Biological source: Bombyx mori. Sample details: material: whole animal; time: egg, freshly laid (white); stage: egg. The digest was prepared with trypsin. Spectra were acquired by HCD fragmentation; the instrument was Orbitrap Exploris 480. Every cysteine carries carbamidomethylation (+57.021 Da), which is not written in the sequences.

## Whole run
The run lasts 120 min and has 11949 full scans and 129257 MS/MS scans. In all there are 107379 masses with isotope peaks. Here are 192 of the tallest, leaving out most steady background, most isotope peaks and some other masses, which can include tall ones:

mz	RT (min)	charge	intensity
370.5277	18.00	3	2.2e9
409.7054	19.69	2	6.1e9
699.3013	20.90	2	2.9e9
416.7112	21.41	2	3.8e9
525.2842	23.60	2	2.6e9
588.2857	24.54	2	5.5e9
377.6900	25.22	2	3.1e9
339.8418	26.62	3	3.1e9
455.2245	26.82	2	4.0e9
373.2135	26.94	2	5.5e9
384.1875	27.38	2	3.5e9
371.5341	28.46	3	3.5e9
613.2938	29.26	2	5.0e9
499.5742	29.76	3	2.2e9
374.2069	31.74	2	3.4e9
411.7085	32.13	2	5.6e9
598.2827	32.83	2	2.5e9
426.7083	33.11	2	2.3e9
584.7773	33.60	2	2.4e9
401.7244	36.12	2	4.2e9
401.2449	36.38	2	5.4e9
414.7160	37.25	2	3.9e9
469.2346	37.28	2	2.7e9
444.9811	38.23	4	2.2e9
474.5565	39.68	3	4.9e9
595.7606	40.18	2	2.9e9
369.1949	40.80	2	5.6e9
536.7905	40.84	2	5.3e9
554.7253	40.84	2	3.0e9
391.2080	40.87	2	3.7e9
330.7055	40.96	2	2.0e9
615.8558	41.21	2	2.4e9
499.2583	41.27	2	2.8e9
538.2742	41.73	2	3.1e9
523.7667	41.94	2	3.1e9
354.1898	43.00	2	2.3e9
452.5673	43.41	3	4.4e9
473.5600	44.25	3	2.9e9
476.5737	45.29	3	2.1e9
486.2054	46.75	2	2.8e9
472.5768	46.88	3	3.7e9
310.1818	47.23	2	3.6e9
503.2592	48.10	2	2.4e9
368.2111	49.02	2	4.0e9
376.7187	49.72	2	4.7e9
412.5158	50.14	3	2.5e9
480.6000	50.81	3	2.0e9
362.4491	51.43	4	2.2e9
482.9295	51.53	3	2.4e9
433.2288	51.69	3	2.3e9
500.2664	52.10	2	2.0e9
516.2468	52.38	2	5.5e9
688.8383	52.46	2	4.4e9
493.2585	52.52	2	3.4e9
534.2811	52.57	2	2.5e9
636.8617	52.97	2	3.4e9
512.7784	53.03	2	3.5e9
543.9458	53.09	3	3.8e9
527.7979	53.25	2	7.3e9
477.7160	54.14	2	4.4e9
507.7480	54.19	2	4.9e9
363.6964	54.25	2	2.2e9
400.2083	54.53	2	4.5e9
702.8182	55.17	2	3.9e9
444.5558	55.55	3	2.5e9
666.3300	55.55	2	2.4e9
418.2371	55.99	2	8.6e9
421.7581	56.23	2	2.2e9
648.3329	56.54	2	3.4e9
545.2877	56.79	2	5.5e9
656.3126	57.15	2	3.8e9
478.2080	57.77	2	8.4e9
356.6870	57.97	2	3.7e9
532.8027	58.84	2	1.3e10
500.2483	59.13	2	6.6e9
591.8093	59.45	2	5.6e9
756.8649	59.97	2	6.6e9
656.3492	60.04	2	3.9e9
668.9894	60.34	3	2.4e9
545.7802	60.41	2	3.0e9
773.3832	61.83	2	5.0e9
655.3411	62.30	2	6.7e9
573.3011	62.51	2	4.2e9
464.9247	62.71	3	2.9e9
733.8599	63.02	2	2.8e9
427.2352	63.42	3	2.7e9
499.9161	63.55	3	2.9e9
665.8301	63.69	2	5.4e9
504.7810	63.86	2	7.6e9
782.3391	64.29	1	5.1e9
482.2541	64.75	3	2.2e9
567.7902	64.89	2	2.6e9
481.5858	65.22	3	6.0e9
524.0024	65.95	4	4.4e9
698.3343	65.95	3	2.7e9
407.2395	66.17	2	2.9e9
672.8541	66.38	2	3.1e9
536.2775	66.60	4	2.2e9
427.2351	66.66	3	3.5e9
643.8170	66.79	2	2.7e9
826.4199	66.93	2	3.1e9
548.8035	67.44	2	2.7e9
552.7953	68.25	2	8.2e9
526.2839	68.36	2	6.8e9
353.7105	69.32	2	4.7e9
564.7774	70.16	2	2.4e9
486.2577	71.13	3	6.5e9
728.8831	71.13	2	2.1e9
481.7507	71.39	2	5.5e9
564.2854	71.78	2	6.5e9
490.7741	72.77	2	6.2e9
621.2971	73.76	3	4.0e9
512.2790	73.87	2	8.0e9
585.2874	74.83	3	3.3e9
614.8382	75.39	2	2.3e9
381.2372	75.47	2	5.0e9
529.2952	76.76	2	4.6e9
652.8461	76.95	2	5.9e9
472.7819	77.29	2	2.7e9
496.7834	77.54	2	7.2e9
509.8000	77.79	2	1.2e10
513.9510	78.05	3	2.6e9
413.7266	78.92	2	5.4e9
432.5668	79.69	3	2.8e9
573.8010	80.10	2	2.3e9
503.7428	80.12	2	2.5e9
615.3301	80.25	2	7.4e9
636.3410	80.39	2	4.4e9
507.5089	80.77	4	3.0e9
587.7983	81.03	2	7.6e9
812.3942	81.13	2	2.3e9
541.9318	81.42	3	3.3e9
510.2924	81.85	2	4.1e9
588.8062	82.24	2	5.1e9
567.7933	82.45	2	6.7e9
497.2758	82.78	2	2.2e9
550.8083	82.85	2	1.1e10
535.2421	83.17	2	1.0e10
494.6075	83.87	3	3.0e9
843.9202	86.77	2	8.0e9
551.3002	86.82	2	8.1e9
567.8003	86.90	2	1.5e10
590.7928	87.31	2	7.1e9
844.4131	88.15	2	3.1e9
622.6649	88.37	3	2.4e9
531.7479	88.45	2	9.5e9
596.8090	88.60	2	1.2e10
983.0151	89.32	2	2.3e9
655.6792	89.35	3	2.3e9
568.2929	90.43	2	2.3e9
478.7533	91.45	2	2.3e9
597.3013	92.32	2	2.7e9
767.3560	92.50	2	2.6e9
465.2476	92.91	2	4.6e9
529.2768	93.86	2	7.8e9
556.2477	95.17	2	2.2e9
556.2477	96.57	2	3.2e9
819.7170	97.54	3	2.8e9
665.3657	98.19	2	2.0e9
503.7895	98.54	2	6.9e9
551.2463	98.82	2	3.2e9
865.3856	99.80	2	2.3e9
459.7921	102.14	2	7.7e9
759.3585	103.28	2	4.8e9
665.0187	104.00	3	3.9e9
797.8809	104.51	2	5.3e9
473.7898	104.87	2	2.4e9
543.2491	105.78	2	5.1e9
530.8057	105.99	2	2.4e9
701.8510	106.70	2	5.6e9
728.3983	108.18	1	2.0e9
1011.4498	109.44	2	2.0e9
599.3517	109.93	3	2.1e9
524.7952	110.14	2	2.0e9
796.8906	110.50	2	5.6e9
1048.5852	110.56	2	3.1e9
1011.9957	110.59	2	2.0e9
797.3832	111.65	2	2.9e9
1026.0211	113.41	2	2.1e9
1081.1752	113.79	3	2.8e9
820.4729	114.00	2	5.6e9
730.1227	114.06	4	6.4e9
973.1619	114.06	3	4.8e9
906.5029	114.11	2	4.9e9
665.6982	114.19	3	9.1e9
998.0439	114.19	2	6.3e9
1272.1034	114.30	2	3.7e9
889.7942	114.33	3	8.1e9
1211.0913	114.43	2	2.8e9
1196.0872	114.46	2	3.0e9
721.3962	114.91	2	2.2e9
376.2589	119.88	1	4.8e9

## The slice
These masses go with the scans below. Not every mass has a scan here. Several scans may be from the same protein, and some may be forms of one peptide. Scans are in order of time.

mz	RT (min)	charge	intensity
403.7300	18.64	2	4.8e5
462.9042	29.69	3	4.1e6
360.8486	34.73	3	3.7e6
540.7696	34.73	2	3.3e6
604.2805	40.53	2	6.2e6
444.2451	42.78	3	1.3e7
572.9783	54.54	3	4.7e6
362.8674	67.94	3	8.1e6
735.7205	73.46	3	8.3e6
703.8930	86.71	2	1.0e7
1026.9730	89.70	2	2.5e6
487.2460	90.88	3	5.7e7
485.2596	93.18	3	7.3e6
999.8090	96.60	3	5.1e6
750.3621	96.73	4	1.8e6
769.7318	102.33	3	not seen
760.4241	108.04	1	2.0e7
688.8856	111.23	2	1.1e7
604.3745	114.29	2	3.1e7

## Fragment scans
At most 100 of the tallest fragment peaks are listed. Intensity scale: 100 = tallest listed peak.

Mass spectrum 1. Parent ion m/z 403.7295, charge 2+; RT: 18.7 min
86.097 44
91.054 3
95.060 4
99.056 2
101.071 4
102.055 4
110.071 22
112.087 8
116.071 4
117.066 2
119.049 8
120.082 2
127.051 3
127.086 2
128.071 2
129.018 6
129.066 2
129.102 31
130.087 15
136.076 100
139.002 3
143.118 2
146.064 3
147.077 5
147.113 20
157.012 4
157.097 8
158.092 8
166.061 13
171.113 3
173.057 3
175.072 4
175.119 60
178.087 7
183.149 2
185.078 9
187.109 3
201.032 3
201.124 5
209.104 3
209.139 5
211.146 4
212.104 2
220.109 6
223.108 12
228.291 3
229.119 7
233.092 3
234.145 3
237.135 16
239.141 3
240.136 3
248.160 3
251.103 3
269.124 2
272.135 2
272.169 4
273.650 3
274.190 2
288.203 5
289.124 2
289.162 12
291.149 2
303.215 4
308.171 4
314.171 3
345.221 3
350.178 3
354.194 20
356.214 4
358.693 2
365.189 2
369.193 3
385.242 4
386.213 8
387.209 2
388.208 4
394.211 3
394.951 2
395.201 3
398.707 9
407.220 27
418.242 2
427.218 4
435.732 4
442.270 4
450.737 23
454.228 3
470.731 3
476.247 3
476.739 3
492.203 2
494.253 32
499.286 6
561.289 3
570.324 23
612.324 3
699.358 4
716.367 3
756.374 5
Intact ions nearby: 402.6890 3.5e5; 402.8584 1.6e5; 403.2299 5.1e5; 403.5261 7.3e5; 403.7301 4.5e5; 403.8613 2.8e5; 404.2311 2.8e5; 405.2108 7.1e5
Suggested sequence: VHAGPPTK (confidence 0.99)
Source protein: Eukaryotic translation initiation factor 4E transporter-like (A0A8R2QZT8)
Fragment matches: 110.071 immonium H; 129.102 y1-18; 130.087 y1-17; 147.113 y1; 209.139 a2; 237.135 b2; 248.160 y2; 308.171 b3; 354.194 y7^2; 365.189 b4; 499.286 y5; 570.324 y6

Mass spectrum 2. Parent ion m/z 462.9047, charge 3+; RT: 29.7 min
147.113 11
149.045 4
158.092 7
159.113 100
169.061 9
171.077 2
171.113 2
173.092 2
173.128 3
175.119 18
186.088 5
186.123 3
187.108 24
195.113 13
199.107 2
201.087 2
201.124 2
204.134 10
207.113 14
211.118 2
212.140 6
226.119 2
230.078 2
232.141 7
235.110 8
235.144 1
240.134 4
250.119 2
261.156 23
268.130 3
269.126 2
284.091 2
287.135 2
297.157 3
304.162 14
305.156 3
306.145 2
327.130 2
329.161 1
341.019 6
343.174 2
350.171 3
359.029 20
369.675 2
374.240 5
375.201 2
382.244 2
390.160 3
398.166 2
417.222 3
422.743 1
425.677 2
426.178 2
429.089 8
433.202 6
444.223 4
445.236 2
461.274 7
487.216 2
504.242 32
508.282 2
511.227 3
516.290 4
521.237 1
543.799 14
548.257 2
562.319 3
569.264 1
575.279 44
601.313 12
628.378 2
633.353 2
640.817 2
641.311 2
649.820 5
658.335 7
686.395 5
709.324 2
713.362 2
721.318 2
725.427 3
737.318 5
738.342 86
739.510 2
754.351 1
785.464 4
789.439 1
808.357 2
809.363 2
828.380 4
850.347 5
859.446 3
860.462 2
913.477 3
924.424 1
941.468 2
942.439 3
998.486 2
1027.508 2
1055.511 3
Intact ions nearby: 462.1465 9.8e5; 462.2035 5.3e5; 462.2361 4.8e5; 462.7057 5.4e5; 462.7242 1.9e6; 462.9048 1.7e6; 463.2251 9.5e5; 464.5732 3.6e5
Suggested sequence: ANDARPEATSIGGK (confidence 0.99)
Source protein: Eukaryotic translation initiation factor 4E transporter-like (A0A8R2QZT8)
Fragment matches: 147.113 y1; 158.092 a2; 169.061 b2-17; 186.088 b2; 186.123 y2-18; 187.108 y2-17; 204.134 y2; 261.156 y3; 284.091 b3-17; 343.174 internal DAR; 374.240 y4; 461.274 y5; 508.282 y10^2; 511.227 b5-17; 543.799 y11^2; 562.319 y6; 601.313 y12^2; 633.353 y7; 649.820 y13-17^2; 658.335 y13^2; 737.318 b7-17; 754.351 b7; 808.357 b8-17; 859.446 y9
Likely interfering peptide: SVYAAEER [z=2] - 175.119 y1; 304.162 y2; 350.171 b3; 433.202 y3; 504.242 y4; 575.279 y5; 738.342 y6

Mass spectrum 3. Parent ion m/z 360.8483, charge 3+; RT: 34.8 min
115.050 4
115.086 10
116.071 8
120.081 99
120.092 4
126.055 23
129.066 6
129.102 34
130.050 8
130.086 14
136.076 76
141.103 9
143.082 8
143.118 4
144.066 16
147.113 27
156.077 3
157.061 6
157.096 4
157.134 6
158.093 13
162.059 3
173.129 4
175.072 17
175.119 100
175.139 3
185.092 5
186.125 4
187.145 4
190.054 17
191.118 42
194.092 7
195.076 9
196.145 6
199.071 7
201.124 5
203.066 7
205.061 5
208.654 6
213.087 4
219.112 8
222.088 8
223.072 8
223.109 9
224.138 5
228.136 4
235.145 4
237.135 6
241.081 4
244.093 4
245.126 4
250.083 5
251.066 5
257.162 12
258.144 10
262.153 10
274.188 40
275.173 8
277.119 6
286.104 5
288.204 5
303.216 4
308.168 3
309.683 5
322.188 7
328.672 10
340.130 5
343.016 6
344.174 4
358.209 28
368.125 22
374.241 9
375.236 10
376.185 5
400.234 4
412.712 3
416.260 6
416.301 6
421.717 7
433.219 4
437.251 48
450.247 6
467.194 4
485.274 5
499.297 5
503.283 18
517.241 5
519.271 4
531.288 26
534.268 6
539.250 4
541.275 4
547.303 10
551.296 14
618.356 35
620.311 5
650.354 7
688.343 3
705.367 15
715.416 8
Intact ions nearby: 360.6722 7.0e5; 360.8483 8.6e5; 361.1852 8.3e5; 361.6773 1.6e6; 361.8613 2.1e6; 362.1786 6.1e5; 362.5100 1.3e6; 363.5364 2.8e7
Suggested sequence: DSYPSDLKR (confidence 0.95)
Source protein: Eukaryotic translation initiation factor 4E transporter-like (A0A8R2QZT8)
Fragment matches: 136.076 immonium Y; 158.093 y1-17; 175.072 a2; 175.119 y1; 203.066 b2; 208.654 y3^2; 257.162 y4-18^2; 303.216 y2; 309.683 y5^2; 358.209 y6^2; 416.301 y3; 618.356 y5; 715.416 y6

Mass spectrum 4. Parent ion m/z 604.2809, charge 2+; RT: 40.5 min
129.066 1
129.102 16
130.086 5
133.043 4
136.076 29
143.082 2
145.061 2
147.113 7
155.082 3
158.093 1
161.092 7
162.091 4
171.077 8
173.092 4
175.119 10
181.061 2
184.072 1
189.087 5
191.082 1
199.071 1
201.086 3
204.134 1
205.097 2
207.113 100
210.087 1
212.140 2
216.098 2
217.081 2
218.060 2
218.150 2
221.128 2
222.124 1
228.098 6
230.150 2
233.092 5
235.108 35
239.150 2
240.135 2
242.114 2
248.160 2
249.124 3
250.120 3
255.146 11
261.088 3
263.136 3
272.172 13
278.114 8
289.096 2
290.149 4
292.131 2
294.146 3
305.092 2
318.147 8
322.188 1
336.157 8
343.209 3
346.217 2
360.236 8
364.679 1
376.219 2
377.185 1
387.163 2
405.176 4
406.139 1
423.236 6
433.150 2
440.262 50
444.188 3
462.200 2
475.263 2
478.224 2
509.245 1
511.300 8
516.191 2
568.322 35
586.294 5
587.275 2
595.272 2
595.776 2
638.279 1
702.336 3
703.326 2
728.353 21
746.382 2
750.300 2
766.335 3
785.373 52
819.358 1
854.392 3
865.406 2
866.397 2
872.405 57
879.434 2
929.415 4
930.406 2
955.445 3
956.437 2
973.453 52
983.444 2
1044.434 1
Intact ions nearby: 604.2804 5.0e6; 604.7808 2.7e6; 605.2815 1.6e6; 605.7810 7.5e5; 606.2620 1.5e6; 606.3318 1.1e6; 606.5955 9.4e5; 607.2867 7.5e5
Suggested sequence: SFTSGCGAPAPR (confidence 0.99)
Source protein: Eukaryotic translation initiation factor 4E transporter-like (A0A8R2QZT8)
Fragment matches: 129.066 internal GA; 133.043 immonium C(cam); 145.061 internal SG; 158.093 y1-17; 161.092 internal TS-28; 171.077 internal TS-18; 175.119 y1; 189.087 internal TS; 207.113 a2; 218.060 internal GC; 221.128 internal FT-28; 235.108 b2; 240.135 internal APA; 249.124 internal FT; 255.146 y2-17; 272.172 y2; 289.096 internal CGA; 305.092 internal SGC; 318.147 b3-18; 336.157 b3; 343.209 y3; 364.679 y7^2; 405.176 b4-18; 406.139 internal TSGC; 423.236 y4-17; 440.262 y4; 462.200 b5-18; 478.224 y10-18^2; 511.300 y5; 568.322 y6; 595.272 parent-18^2; 595.776 parent-18^2 13C; 728.353 y7; 785.373 y8; 854.392 y9-18; 872.405 y9; 955.445 y10-18; 973.453 y10

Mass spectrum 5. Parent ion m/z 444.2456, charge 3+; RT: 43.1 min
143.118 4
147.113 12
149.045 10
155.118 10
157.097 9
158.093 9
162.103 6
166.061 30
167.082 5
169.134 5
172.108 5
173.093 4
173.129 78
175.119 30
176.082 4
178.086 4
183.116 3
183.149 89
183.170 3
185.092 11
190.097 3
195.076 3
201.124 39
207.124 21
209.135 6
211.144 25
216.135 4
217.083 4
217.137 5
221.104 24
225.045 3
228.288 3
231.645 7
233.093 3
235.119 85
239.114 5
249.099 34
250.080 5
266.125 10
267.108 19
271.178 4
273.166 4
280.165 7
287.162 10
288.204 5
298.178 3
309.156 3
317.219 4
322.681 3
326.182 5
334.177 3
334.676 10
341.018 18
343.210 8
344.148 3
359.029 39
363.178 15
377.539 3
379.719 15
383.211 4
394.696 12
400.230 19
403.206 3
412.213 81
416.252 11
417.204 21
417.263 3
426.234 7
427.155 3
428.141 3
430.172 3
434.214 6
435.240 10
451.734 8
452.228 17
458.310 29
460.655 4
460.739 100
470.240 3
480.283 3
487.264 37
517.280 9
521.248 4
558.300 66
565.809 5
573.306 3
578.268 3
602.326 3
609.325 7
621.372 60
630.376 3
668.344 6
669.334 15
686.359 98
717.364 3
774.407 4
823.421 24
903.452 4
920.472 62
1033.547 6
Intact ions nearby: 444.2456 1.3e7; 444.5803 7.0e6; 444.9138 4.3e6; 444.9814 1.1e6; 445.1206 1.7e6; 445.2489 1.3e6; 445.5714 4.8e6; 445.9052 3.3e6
Suggested sequence: LSPLPHQASGPAR (confidence 0.99)
Source protein: Eukaryotic translation initiation factor 4E transporter-like (A0A8R2QZT8)
Fragment matches: 157.097 internal SP-28; 158.093 y1-17; 167.082 internal SP-18; 172.108 y3^2; 173.129 a2; 175.119 y1; 183.149 internal PL-28; 185.092 internal SP; 201.124 b2; 207.124 internal PH-28; 211.144 internal PL; 235.119 internal PH; 266.125 internal HQ; 280.165 b3-18; 298.178 b3; 326.182 y3-17; 334.676 y7-18^2; 343.210 y3; 363.178 internal PHQ; 377.539 y11^3; 400.230 y4; 403.206 y8-18^2; 412.213 y8^2; 434.214 internal PHQA; 451.734 y9-18^2; 452.228 y9-17^2; 460.739 y9^2; 470.240 y5-17; 487.264 y5; 517.280 y10^2; 521.248 internal PHQAS; 558.300 y6; 565.809 y11^2; 578.268 internal PHQASG; 609.325 y12^2; 668.344 y7-18; 669.334 y7-17; 686.359 y7; 823.421 y8; 903.452 y9-17; 920.472 y9; 1033.547 y10

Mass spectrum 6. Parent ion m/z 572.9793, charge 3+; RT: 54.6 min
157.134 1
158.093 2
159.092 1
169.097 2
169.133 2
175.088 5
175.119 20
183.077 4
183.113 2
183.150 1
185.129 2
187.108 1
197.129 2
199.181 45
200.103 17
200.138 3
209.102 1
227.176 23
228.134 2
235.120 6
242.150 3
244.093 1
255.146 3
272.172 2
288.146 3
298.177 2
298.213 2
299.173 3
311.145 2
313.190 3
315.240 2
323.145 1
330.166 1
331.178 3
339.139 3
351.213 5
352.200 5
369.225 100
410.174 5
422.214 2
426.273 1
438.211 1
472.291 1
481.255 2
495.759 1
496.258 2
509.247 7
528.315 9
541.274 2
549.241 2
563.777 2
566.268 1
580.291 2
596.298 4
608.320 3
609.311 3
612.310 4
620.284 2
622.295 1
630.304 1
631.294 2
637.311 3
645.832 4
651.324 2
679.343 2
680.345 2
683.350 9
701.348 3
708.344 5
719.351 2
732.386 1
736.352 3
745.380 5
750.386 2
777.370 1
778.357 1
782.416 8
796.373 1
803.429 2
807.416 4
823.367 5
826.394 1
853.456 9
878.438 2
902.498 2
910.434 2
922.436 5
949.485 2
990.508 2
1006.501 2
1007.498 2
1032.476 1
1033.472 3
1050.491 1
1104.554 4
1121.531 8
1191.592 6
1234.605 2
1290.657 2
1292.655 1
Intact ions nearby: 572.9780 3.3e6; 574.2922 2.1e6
Suggested sequence: LLAQVSGGHAVAAGDPPR with an M+1 precursor (confidence 0.99)
Source protein: Eukaryotic translation initiation factor 4E transporter-like (A0A8R2QZT8)
Fragment matches: 157.134 internal LA-28; 158.093 y1-17; 169.097 internal VS-18; 175.119 y1; 185.129 internal LA; 187.108 internal VS; 199.181 a2; 200.103 internal AQ; 200.138 internal QV-28; 209.102 internal HA; 227.176 b2; 228.134 internal QV; 242.150 internal AVA; 244.093 internal AGD; 255.146 y2-17; 272.172 y2; 298.213 b3; 299.173 internal AQV; 313.190 internal LAQ; 323.145 internal GGHA; 339.139 internal SGGH; 351.213 y3-18; 352.200 y3-17; 369.225 y3; 426.273 b4; 495.759 y10^2; 496.258 y10^2 13C; 541.274 y5; 596.298 y13^2; 612.310 y6; 645.832 y14^2; 683.350 y7; 701.348 y15-17^2; 745.380 y16^2; 782.416 y8; 853.456 y9; 990.508 y10; 1104.554 y12; 1191.592 y13; 1290.657 y14

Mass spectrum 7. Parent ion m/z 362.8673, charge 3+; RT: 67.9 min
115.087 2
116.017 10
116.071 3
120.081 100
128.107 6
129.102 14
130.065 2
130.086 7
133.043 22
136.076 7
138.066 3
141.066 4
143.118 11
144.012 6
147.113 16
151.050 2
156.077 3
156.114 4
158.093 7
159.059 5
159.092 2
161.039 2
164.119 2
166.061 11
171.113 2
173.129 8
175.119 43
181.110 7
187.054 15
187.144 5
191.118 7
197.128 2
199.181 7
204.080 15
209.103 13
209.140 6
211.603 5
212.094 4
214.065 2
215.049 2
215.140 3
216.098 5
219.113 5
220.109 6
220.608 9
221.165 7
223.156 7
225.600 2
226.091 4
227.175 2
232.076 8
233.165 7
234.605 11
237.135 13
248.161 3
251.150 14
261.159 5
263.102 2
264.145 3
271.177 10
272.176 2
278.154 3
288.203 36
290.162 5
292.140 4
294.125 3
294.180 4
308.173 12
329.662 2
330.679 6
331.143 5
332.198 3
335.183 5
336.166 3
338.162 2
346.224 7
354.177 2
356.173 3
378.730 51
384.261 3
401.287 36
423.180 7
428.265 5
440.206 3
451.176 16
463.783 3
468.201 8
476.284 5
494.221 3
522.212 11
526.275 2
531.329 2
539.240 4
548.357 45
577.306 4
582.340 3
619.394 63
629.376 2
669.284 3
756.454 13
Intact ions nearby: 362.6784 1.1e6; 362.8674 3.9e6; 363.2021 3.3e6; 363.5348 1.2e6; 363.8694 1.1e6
Suggested sequence: CAVHAFLLR (confidence 0.99)
Source protein: Eukaryotic translation initiation factor 4E transporter-like (A0A8R2QZT8)
Fragment matches: 120.081 immonium F; 133.043 a1; 143.118 internal AV-28; 158.093 y1-17; 171.113 internal AV; 175.119 y1; 181.110 internal HA-28; 191.118 internal AF-28; 199.181 internal LL-28; 204.080 a2; 209.103 internal HA; 209.140 internal VH-28; 214.065 b2-18; 219.113 internal AF; 225.600 b4-18^2; 227.175 internal LL; 232.076 b2; 233.165 internal FL-28; 234.605 b4^2; 237.135 internal VH; 261.159 internal FL; 271.177 y2-17; 288.203 y2; 308.173 internal AVH; 331.143 b3; 332.198 internal AFL; 356.173 internal HAF; 378.730 y6^2; 384.261 y3-17; 401.287 y3; 428.265 y7^2; 440.206 a4; 463.783 y8^2; 468.201 b4; 531.329 y4-17; 539.240 b5; 548.357 y4; 619.394 y5; 756.454 y6

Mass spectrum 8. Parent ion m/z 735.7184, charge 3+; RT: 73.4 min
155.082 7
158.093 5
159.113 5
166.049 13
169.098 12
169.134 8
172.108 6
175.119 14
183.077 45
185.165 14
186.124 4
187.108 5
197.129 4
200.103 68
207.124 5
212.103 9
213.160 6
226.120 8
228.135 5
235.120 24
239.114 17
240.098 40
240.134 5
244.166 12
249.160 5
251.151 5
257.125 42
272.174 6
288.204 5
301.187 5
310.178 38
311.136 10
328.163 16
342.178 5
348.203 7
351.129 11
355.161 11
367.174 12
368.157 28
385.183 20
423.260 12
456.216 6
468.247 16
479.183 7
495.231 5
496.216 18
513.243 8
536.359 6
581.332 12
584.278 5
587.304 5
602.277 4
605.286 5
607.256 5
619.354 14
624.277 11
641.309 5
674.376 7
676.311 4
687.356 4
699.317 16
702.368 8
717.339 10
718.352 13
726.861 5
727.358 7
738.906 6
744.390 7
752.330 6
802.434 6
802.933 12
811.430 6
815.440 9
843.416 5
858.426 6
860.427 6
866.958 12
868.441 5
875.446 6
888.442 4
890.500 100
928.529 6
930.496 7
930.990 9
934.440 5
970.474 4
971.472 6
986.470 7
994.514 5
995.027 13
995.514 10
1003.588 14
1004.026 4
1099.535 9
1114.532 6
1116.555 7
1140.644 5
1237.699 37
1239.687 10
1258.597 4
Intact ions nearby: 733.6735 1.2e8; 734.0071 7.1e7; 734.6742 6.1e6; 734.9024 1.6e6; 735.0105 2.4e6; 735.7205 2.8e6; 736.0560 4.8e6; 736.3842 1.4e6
Suggested sequence: AQQQQQQQPHIPQELLYK (confidence 0.99)
Source protein: Eukaryotic translation initiation factor 4E transporter-like (A0A8R2QZT8)
Fragment matches: 172.108 a2; 183.077 b2-17; 200.103 b2; 310.178 y2; 311.136 b3-17; 328.163 b3; 348.203 internal PHI; 355.161 internal PQE; 385.183 internal QQQ; 423.260 y3; 456.216 b4; 468.247 internal IPQE; 513.243 internal QQQQ; 581.332 internal PQELL; 584.278 b5; 619.354 y10^2; 674.376 y11-18^2; 738.906 y12-17^2; 744.390 internal PQELLY; 802.434 y13-18^2; 802.933 y13-17^2; 811.430 y13^2; 866.958 y14-17^2; 890.500 y7; 930.496 y15-18^2; 930.990 y15-17^2; 994.514 y16-18^2; 995.027 y16-17^2; 1003.588 y8; 1140.644 y9; 1237.699 y10

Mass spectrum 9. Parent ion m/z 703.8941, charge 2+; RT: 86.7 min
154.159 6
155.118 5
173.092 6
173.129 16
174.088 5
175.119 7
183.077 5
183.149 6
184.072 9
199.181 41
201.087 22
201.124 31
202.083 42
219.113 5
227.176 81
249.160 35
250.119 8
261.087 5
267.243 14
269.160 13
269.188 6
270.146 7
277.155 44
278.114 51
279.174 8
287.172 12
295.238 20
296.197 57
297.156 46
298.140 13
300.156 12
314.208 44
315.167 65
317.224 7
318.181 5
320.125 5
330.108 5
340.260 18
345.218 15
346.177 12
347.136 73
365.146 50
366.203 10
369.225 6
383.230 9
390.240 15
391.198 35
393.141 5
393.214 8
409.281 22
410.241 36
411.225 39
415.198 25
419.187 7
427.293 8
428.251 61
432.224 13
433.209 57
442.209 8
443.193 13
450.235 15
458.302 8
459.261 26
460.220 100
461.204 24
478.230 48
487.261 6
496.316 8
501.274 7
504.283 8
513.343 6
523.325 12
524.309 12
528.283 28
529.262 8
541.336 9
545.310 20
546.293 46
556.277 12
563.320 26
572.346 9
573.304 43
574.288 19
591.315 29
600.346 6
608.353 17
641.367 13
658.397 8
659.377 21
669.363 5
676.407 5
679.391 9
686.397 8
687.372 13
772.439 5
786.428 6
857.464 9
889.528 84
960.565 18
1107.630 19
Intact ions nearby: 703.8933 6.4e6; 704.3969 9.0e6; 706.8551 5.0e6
Suggested sequence: EAVFAPIAPAAPPR (confidence 0.90)
Source protein: Eukaryotic translation initiation factor 4E transporter-like (A0A8R2QZT8)
Fragment matches: 173.092 a2; 175.119 y1; 183.077 b2-18; 201.087 b2; 300.156 b3; 369.225 y3; 608.353 y6; 679.391 y7; 889.528 y9; 960.565 y10; 1107.630 y11

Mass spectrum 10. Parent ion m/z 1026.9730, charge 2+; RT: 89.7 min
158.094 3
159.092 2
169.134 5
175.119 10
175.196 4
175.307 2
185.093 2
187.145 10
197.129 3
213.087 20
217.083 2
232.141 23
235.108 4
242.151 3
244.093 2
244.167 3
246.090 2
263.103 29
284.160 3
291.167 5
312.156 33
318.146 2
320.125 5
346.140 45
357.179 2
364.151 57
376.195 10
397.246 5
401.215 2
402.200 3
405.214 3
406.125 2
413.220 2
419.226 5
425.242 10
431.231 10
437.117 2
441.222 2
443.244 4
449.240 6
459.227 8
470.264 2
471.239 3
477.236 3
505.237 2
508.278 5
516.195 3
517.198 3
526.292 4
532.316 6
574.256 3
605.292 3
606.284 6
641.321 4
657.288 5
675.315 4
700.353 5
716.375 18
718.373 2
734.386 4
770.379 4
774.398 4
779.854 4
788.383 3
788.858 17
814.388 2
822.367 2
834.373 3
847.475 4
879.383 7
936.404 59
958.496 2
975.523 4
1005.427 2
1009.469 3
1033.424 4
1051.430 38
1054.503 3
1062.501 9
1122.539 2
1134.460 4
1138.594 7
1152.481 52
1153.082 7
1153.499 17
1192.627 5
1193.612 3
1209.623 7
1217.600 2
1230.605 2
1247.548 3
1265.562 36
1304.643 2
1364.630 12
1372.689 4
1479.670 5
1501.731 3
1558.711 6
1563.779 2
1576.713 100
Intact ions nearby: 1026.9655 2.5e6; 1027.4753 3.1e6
Suggested sequence: FDTIPDVLTN(deam)GGSETEGGSR (confidence 0.99)
Source protein: Eukaryotic translation initiation factor 4E transporter-like (A0A8R2QZT8)
Fragment matches: 158.094 y1-17; 175.119 y1; 185.093 internal PD-28; 213.087 internal PD; 217.083 internal DT; 235.108 a2; 244.093 internal EGG; 263.103 b2; 312.156 internal PDV; 346.140 b3-18; 364.151 b3; 376.195 y4; 425.242 internal IPDV; 449.240 a4; 459.227 b4-18; 477.236 b4; 505.237 y5; 606.284 y6; 770.379 b7-18; 779.854 y16-18^2; 788.383 b7; 788.858 y16^2; 822.367 y8; 879.383 y9; 936.404 y10; 1033.424 y11-18; 1051.430 y11; 1134.460 y12-18; 1152.481 y12; 1247.548 y13-18; 1265.562 y13; 1364.630 y14; 1479.670 y15; 1558.711 y16-18; 1576.713 y16

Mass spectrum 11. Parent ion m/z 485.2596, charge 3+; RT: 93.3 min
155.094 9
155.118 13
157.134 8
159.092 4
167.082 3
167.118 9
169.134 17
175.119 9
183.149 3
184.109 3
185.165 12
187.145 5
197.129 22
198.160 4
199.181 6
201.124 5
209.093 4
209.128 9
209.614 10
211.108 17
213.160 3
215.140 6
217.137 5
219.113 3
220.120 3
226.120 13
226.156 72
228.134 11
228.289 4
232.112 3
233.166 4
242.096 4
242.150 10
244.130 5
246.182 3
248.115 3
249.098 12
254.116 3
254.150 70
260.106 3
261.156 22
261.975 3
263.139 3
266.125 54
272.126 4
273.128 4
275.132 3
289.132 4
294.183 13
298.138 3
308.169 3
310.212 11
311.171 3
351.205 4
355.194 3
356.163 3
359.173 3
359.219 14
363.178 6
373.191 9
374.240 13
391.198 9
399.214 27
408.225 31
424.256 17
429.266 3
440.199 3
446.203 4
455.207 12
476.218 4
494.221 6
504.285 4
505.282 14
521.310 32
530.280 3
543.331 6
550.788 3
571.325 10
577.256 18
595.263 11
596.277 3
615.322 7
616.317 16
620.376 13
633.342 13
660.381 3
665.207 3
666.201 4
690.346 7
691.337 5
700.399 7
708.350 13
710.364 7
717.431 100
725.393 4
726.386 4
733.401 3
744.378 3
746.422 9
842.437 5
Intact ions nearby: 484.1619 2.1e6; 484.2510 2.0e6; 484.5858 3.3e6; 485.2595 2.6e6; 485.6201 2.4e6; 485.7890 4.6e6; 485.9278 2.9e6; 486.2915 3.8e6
Suggested sequence: HQPMTLLQMLNK (confidence 0.99)
Source protein: Eukaryotic translation initiation factor 4E transporter-like (A0A8R2QZT8)
Fragment matches: 244.130 y2-17; 248.115 b2-18; 249.098 b2-17; 261.156 y2; 266.125 b2; 289.132 b5-18^2; 298.138 b5^2; 359.173 internal MLN; 363.178 b3; 373.191 internal LQM; 374.240 y3; 494.221 b4; 505.282 y4; 577.256 b5-18; 595.263 b5; 616.317 y5-17; 633.342 y5; 690.346 b6-18; 708.350 b6; 746.422 y6

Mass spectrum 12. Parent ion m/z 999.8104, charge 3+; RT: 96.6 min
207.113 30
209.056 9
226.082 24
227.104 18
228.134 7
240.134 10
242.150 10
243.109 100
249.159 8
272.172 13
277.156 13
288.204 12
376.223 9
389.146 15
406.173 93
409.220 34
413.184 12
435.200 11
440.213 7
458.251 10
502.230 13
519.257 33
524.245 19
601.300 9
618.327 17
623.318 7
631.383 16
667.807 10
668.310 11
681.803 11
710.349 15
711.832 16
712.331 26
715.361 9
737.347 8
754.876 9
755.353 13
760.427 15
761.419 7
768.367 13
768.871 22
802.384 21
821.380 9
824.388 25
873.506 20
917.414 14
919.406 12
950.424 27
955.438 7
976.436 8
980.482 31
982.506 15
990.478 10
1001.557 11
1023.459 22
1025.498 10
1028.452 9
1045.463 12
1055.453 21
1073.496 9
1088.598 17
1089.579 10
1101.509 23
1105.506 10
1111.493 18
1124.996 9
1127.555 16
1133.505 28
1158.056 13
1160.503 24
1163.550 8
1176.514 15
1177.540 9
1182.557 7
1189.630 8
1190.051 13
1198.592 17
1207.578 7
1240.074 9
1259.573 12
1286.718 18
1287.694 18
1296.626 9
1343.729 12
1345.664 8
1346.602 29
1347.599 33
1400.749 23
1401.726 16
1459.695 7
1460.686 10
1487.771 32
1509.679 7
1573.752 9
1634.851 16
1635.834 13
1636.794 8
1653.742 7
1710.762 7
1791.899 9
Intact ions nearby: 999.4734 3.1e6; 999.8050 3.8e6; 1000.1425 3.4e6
Suggested sequence: RYDKEEEPEWFSGGPTSQLETIELR with an M+1 precursor (confidence 0.98)
Source protein: Eukaryotic translation initiation factor 4E transporter-like (A0A8R2QZT8)
Fragment matches: 288.204 y2; 413.184 internal PEW; 435.200 b3; 524.245 b8^2; 631.383 y5; 681.803 b10^2; 760.427 y6; 821.380 b6; 873.506 y7; 950.424 b7; 1001.557 y8; 1088.598 y9; 1176.514 b9; 1189.630 y10; 1286.718 y11; 1343.729 y12; 1346.602 b23-17^2; 1400.749 y13; 1487.771 y14; 1509.679 b11; 1634.851 y15; 1653.742 b13; 1710.762 b14

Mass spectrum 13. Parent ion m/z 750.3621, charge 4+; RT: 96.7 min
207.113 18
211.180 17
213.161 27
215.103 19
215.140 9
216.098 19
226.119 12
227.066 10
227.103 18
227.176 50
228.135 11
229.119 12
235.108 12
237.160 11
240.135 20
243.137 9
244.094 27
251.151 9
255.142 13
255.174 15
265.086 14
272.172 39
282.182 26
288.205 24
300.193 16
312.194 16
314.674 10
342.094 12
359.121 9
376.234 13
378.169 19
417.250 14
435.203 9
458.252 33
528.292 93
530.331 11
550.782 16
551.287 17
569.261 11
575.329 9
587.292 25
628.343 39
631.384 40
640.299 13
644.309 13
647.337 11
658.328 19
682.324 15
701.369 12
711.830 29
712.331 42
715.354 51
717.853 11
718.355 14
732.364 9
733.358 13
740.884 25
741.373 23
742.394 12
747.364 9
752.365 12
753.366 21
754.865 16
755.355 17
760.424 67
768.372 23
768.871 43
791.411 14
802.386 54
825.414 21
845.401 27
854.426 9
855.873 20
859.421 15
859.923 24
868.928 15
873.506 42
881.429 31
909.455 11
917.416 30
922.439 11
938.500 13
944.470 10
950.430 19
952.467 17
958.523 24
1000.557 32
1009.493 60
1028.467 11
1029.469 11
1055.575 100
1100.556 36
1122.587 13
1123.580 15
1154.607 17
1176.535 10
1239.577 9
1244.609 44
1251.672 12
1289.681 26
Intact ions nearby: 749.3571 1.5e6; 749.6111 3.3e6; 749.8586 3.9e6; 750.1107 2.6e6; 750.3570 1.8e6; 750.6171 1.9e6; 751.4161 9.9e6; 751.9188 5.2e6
Suggested sequence: RYDKEEEPEWFSGGPTSQLETIELR with an M+2 precursor (confidence 0.65); else RYDKEEEPEWFSGGPTSQ(deam)LETIELR with an M+1 precursor (confidence 0.20)
A deamidated peptide is hard to tell from a heavier isotope of the unmodified one.
Source protein: Eukaryotic translation initiation factor 4E transporter-like (A0A8R2QZT8)
Fragment matches, taking the likeliest candidate: 288.205 y2; 417.250 y3; 435.203 b3; 530.331 y4; 631.384 y5; 755.355 b11^2; 760.424 y6; 855.873 b14^2; 873.506 y7; 922.439 a7; 950.430 b7; 1029.469 b8-18; 1176.535 b9

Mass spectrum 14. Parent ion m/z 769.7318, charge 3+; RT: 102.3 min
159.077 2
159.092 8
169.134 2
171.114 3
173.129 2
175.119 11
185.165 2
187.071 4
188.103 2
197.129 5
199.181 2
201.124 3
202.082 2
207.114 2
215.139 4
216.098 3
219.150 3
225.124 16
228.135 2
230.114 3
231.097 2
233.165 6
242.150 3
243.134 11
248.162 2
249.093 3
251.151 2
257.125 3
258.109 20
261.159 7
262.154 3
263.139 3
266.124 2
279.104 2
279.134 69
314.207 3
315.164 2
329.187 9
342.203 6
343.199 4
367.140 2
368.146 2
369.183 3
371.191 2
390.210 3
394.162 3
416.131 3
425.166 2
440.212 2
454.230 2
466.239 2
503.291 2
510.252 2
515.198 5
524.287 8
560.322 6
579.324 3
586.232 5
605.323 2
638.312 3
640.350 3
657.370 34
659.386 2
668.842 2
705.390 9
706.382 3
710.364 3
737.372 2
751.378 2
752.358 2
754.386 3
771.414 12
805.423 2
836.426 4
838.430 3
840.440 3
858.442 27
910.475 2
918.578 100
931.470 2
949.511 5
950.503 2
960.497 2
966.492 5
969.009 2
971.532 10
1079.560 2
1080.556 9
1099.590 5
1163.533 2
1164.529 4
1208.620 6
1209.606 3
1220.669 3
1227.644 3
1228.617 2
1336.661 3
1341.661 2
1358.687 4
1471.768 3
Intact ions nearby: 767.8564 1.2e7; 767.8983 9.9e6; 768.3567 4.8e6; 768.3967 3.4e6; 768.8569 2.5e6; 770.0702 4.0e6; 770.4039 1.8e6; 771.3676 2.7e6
Suggested sequence: AGEITVQHLMQQLSNPGLQSR (confidence 0.99)
Source protein: Eukaryotic translation initiation factor 4E transporter-like (A0A8R2QZT8)
Fragment matches: 175.119 y1; 230.114 a3; 258.109 b3; 262.154 y2; 314.207 internal ITV; 315.164 internal LSN; 329.187 y6^2; 343.199 a4; 371.191 b4; 390.210 y3; 454.230 b5-18; 466.239 internal TVQH; 503.291 y4; 510.252 internal QHLM; 560.322 y5; 605.323 y11-18^2; 640.350 y6-17; 657.370 y6; 668.842 b12^2; 754.386 y7-17; 771.414 y7; 836.426 b8; 840.440 y8-18; 858.442 y8; 949.511 b9; 950.503 b18-18^2; 960.497 y17-17^2; 969.009 y17^2; 971.532 y9; 1080.556 b10; 1099.590 y10; 1208.620 b11; 1227.644 y11; 1336.661 b12; 1341.661 y12-17; 1358.687 y12; 1471.768 y13

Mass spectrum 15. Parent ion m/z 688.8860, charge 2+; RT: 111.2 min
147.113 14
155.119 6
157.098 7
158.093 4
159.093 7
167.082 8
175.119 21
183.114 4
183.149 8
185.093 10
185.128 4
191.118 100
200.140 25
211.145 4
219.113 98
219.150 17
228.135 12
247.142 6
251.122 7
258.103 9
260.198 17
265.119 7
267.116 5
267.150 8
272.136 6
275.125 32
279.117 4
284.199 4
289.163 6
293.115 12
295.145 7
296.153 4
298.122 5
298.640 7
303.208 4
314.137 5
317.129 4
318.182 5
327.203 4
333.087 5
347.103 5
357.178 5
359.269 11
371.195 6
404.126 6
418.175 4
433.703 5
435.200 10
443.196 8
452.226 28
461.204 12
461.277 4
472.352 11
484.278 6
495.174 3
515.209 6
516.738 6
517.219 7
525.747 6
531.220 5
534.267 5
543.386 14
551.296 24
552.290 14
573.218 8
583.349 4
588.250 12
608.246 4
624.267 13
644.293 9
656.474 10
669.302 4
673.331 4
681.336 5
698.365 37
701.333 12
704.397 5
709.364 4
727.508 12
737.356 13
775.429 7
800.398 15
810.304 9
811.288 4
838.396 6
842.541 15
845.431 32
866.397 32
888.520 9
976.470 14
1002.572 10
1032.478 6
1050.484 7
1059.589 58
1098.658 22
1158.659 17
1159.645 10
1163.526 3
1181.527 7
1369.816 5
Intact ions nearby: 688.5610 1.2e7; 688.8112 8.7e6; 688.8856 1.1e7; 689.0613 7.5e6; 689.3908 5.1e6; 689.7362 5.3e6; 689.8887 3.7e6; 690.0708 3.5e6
Suggested sequence: AFVGCDALALVLK (confidence 0.99)
Source protein: Eukaryotic translation initiation factor 4E transporter-like (A0A8R2QZT8)
Fragment matches: 147.113 y1; 191.118 a2; 219.113 b2; 260.198 y2; 284.199 internal ALV; 317.129 internal VGC; 318.182 b3; 333.087 internal GCD; 347.103 internal CDA; 359.269 y3; 371.195 internal DALA; 404.126 internal GCDA; 472.352 y4; 517.219 b5-18; 543.386 y5; 656.474 y6; 727.508 y7; 842.541 y8; 1002.572 y9; 1059.589 y10; 1158.659 y11
Likely interfering peptide: HHWYLEPSMYESDVMFFVYNR [z=4] - 175.119 y1; 275.125 b2; 289.163 y2; 452.226 y3; 461.204 b3; 551.296 y4; 624.267 b4; 698.365 y5; 737.356 b5; 845.431 y6; 866.397 b6; 976.470 y7; 1050.484 b8; 1181.527 b9

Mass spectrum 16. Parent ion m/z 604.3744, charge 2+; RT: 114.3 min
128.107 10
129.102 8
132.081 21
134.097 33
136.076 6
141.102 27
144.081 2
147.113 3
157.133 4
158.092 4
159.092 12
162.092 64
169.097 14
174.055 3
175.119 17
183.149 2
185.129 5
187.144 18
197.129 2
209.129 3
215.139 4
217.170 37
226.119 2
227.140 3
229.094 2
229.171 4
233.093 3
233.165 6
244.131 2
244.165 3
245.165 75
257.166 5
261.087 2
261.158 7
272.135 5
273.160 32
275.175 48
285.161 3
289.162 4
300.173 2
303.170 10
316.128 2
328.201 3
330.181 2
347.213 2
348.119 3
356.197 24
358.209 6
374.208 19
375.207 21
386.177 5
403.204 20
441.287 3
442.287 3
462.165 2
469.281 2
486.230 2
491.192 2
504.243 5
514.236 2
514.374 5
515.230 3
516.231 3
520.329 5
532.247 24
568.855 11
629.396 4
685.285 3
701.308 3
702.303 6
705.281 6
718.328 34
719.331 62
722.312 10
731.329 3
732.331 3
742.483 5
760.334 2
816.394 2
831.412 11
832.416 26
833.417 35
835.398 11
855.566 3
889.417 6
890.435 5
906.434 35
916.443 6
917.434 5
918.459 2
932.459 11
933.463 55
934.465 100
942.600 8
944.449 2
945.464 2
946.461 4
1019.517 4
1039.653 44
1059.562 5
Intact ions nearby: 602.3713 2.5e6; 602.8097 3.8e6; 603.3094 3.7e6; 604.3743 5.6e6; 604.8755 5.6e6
Suggested sequence: APPSLLDLLLR (confidence 0.90)
Source protein: Eukaryotic translation initiation factor 4E transporter-like (A0A8R2QZT8)
Fragment matches: 141.102 a2; 158.092 y1-17; 169.097 b2; 175.119 y1; 514.374 y4; 520.329 y9^2; 568.855 y10^2; 629.396 y5; 742.483 y6; 855.566 y7; 942.600 y8; 1039.653 y9

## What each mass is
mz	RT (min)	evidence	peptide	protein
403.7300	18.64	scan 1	VHAGPPTK	Eukaryotic translation initiation factor 4E transporter-like (A0A8R2QZT8)
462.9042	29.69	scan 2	ANDARPEATSIGGK	Eukaryotic translation initiation factor 4E transporter-like (A0A8R2QZT8)
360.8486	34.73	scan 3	DSYPSDLKR	Eukaryotic translation initiation factor 4E transporter-like (A0A8R2QZT8)
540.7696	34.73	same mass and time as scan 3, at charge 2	DSYPSDLKR	Eukaryotic translation initiation factor 4E transporter-like (A0A8R2QZT8)
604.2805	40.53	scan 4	SFTSGCGAPAPR	Eukaryotic translation initiation factor 4E transporter-like (A0A8R2QZT8)
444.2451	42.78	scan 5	LSPLPHQASGPAR	Eukaryotic translation initiation factor 4E transporter-like (A0A8R2QZT8)
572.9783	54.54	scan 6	LLAQVSGGHAVAAGDPPR with an M+1 precursor	Eukaryotic translation initiation factor 4E transporter-like (A0A8R2QZT8)
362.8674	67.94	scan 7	CAVHAFLLR	Eukaryotic translation initiation factor 4E transporter-like (A0A8R2QZT8)
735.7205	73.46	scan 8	AQQQQQQQPHIPQELLYK	Eukaryotic translation initiation factor 4E transporter-like (A0A8R2QZT8)
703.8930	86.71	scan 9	EAVFAPIAPAAPPR	Eukaryotic translation initiation factor 4E transporter-like (A0A8R2QZT8)
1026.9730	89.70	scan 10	FDTIPDVLTN(deam)GGSETEGGSR	Eukaryotic translation initiation factor 4E transporter-like (A0A8R2QZT8)
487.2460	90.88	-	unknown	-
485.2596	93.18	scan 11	HQPMTLLQMLNK	Eukaryotic translation initiation factor 4E transporter-like (A0A8R2QZT8)
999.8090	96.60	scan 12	RYDKEEEPEWFSGGPTSQLETIELR with an M+1 precursor	Eukaryotic translation initiation factor 4E transporter-like (A0A8R2QZT8)
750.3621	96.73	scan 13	RYDKEEEPEWFSGGPTSQLETIELR with an M+2 precursor (uncertain)	Eukaryotic translation initiation factor 4E transporter-like (A0A8R2QZT8)
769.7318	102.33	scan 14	AGEITVQHLMQQLSNPGLQSR	Eukaryotic translation initiation factor 4E transporter-like (A0A8R2QZT8)
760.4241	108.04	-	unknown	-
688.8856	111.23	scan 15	AFVGCDALALVLK	Eukaryotic translation initiation factor 4E transporter-like (A0A8R2QZT8)
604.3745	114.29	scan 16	APPSLLDLLLR	Eukaryotic translation initiation factor 4E transporter-like (A0A8R2QZT8)

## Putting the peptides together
- Scans 1, 2, 3, 4, 5, 6, 7, 8, 9, 10, 11, 12, 13, 14, 15 and 16: 15 peptides of Eukaryotic translation initiation factor 4E transporter-like (A0A8R2QZT8). These scans cover residues 56-64, 80-87, 143-155, 219-230, 312-320, 347-371, 453-472, 506-544, 576-605, 625-642, 697-717 and 755-767 of its 994 residues.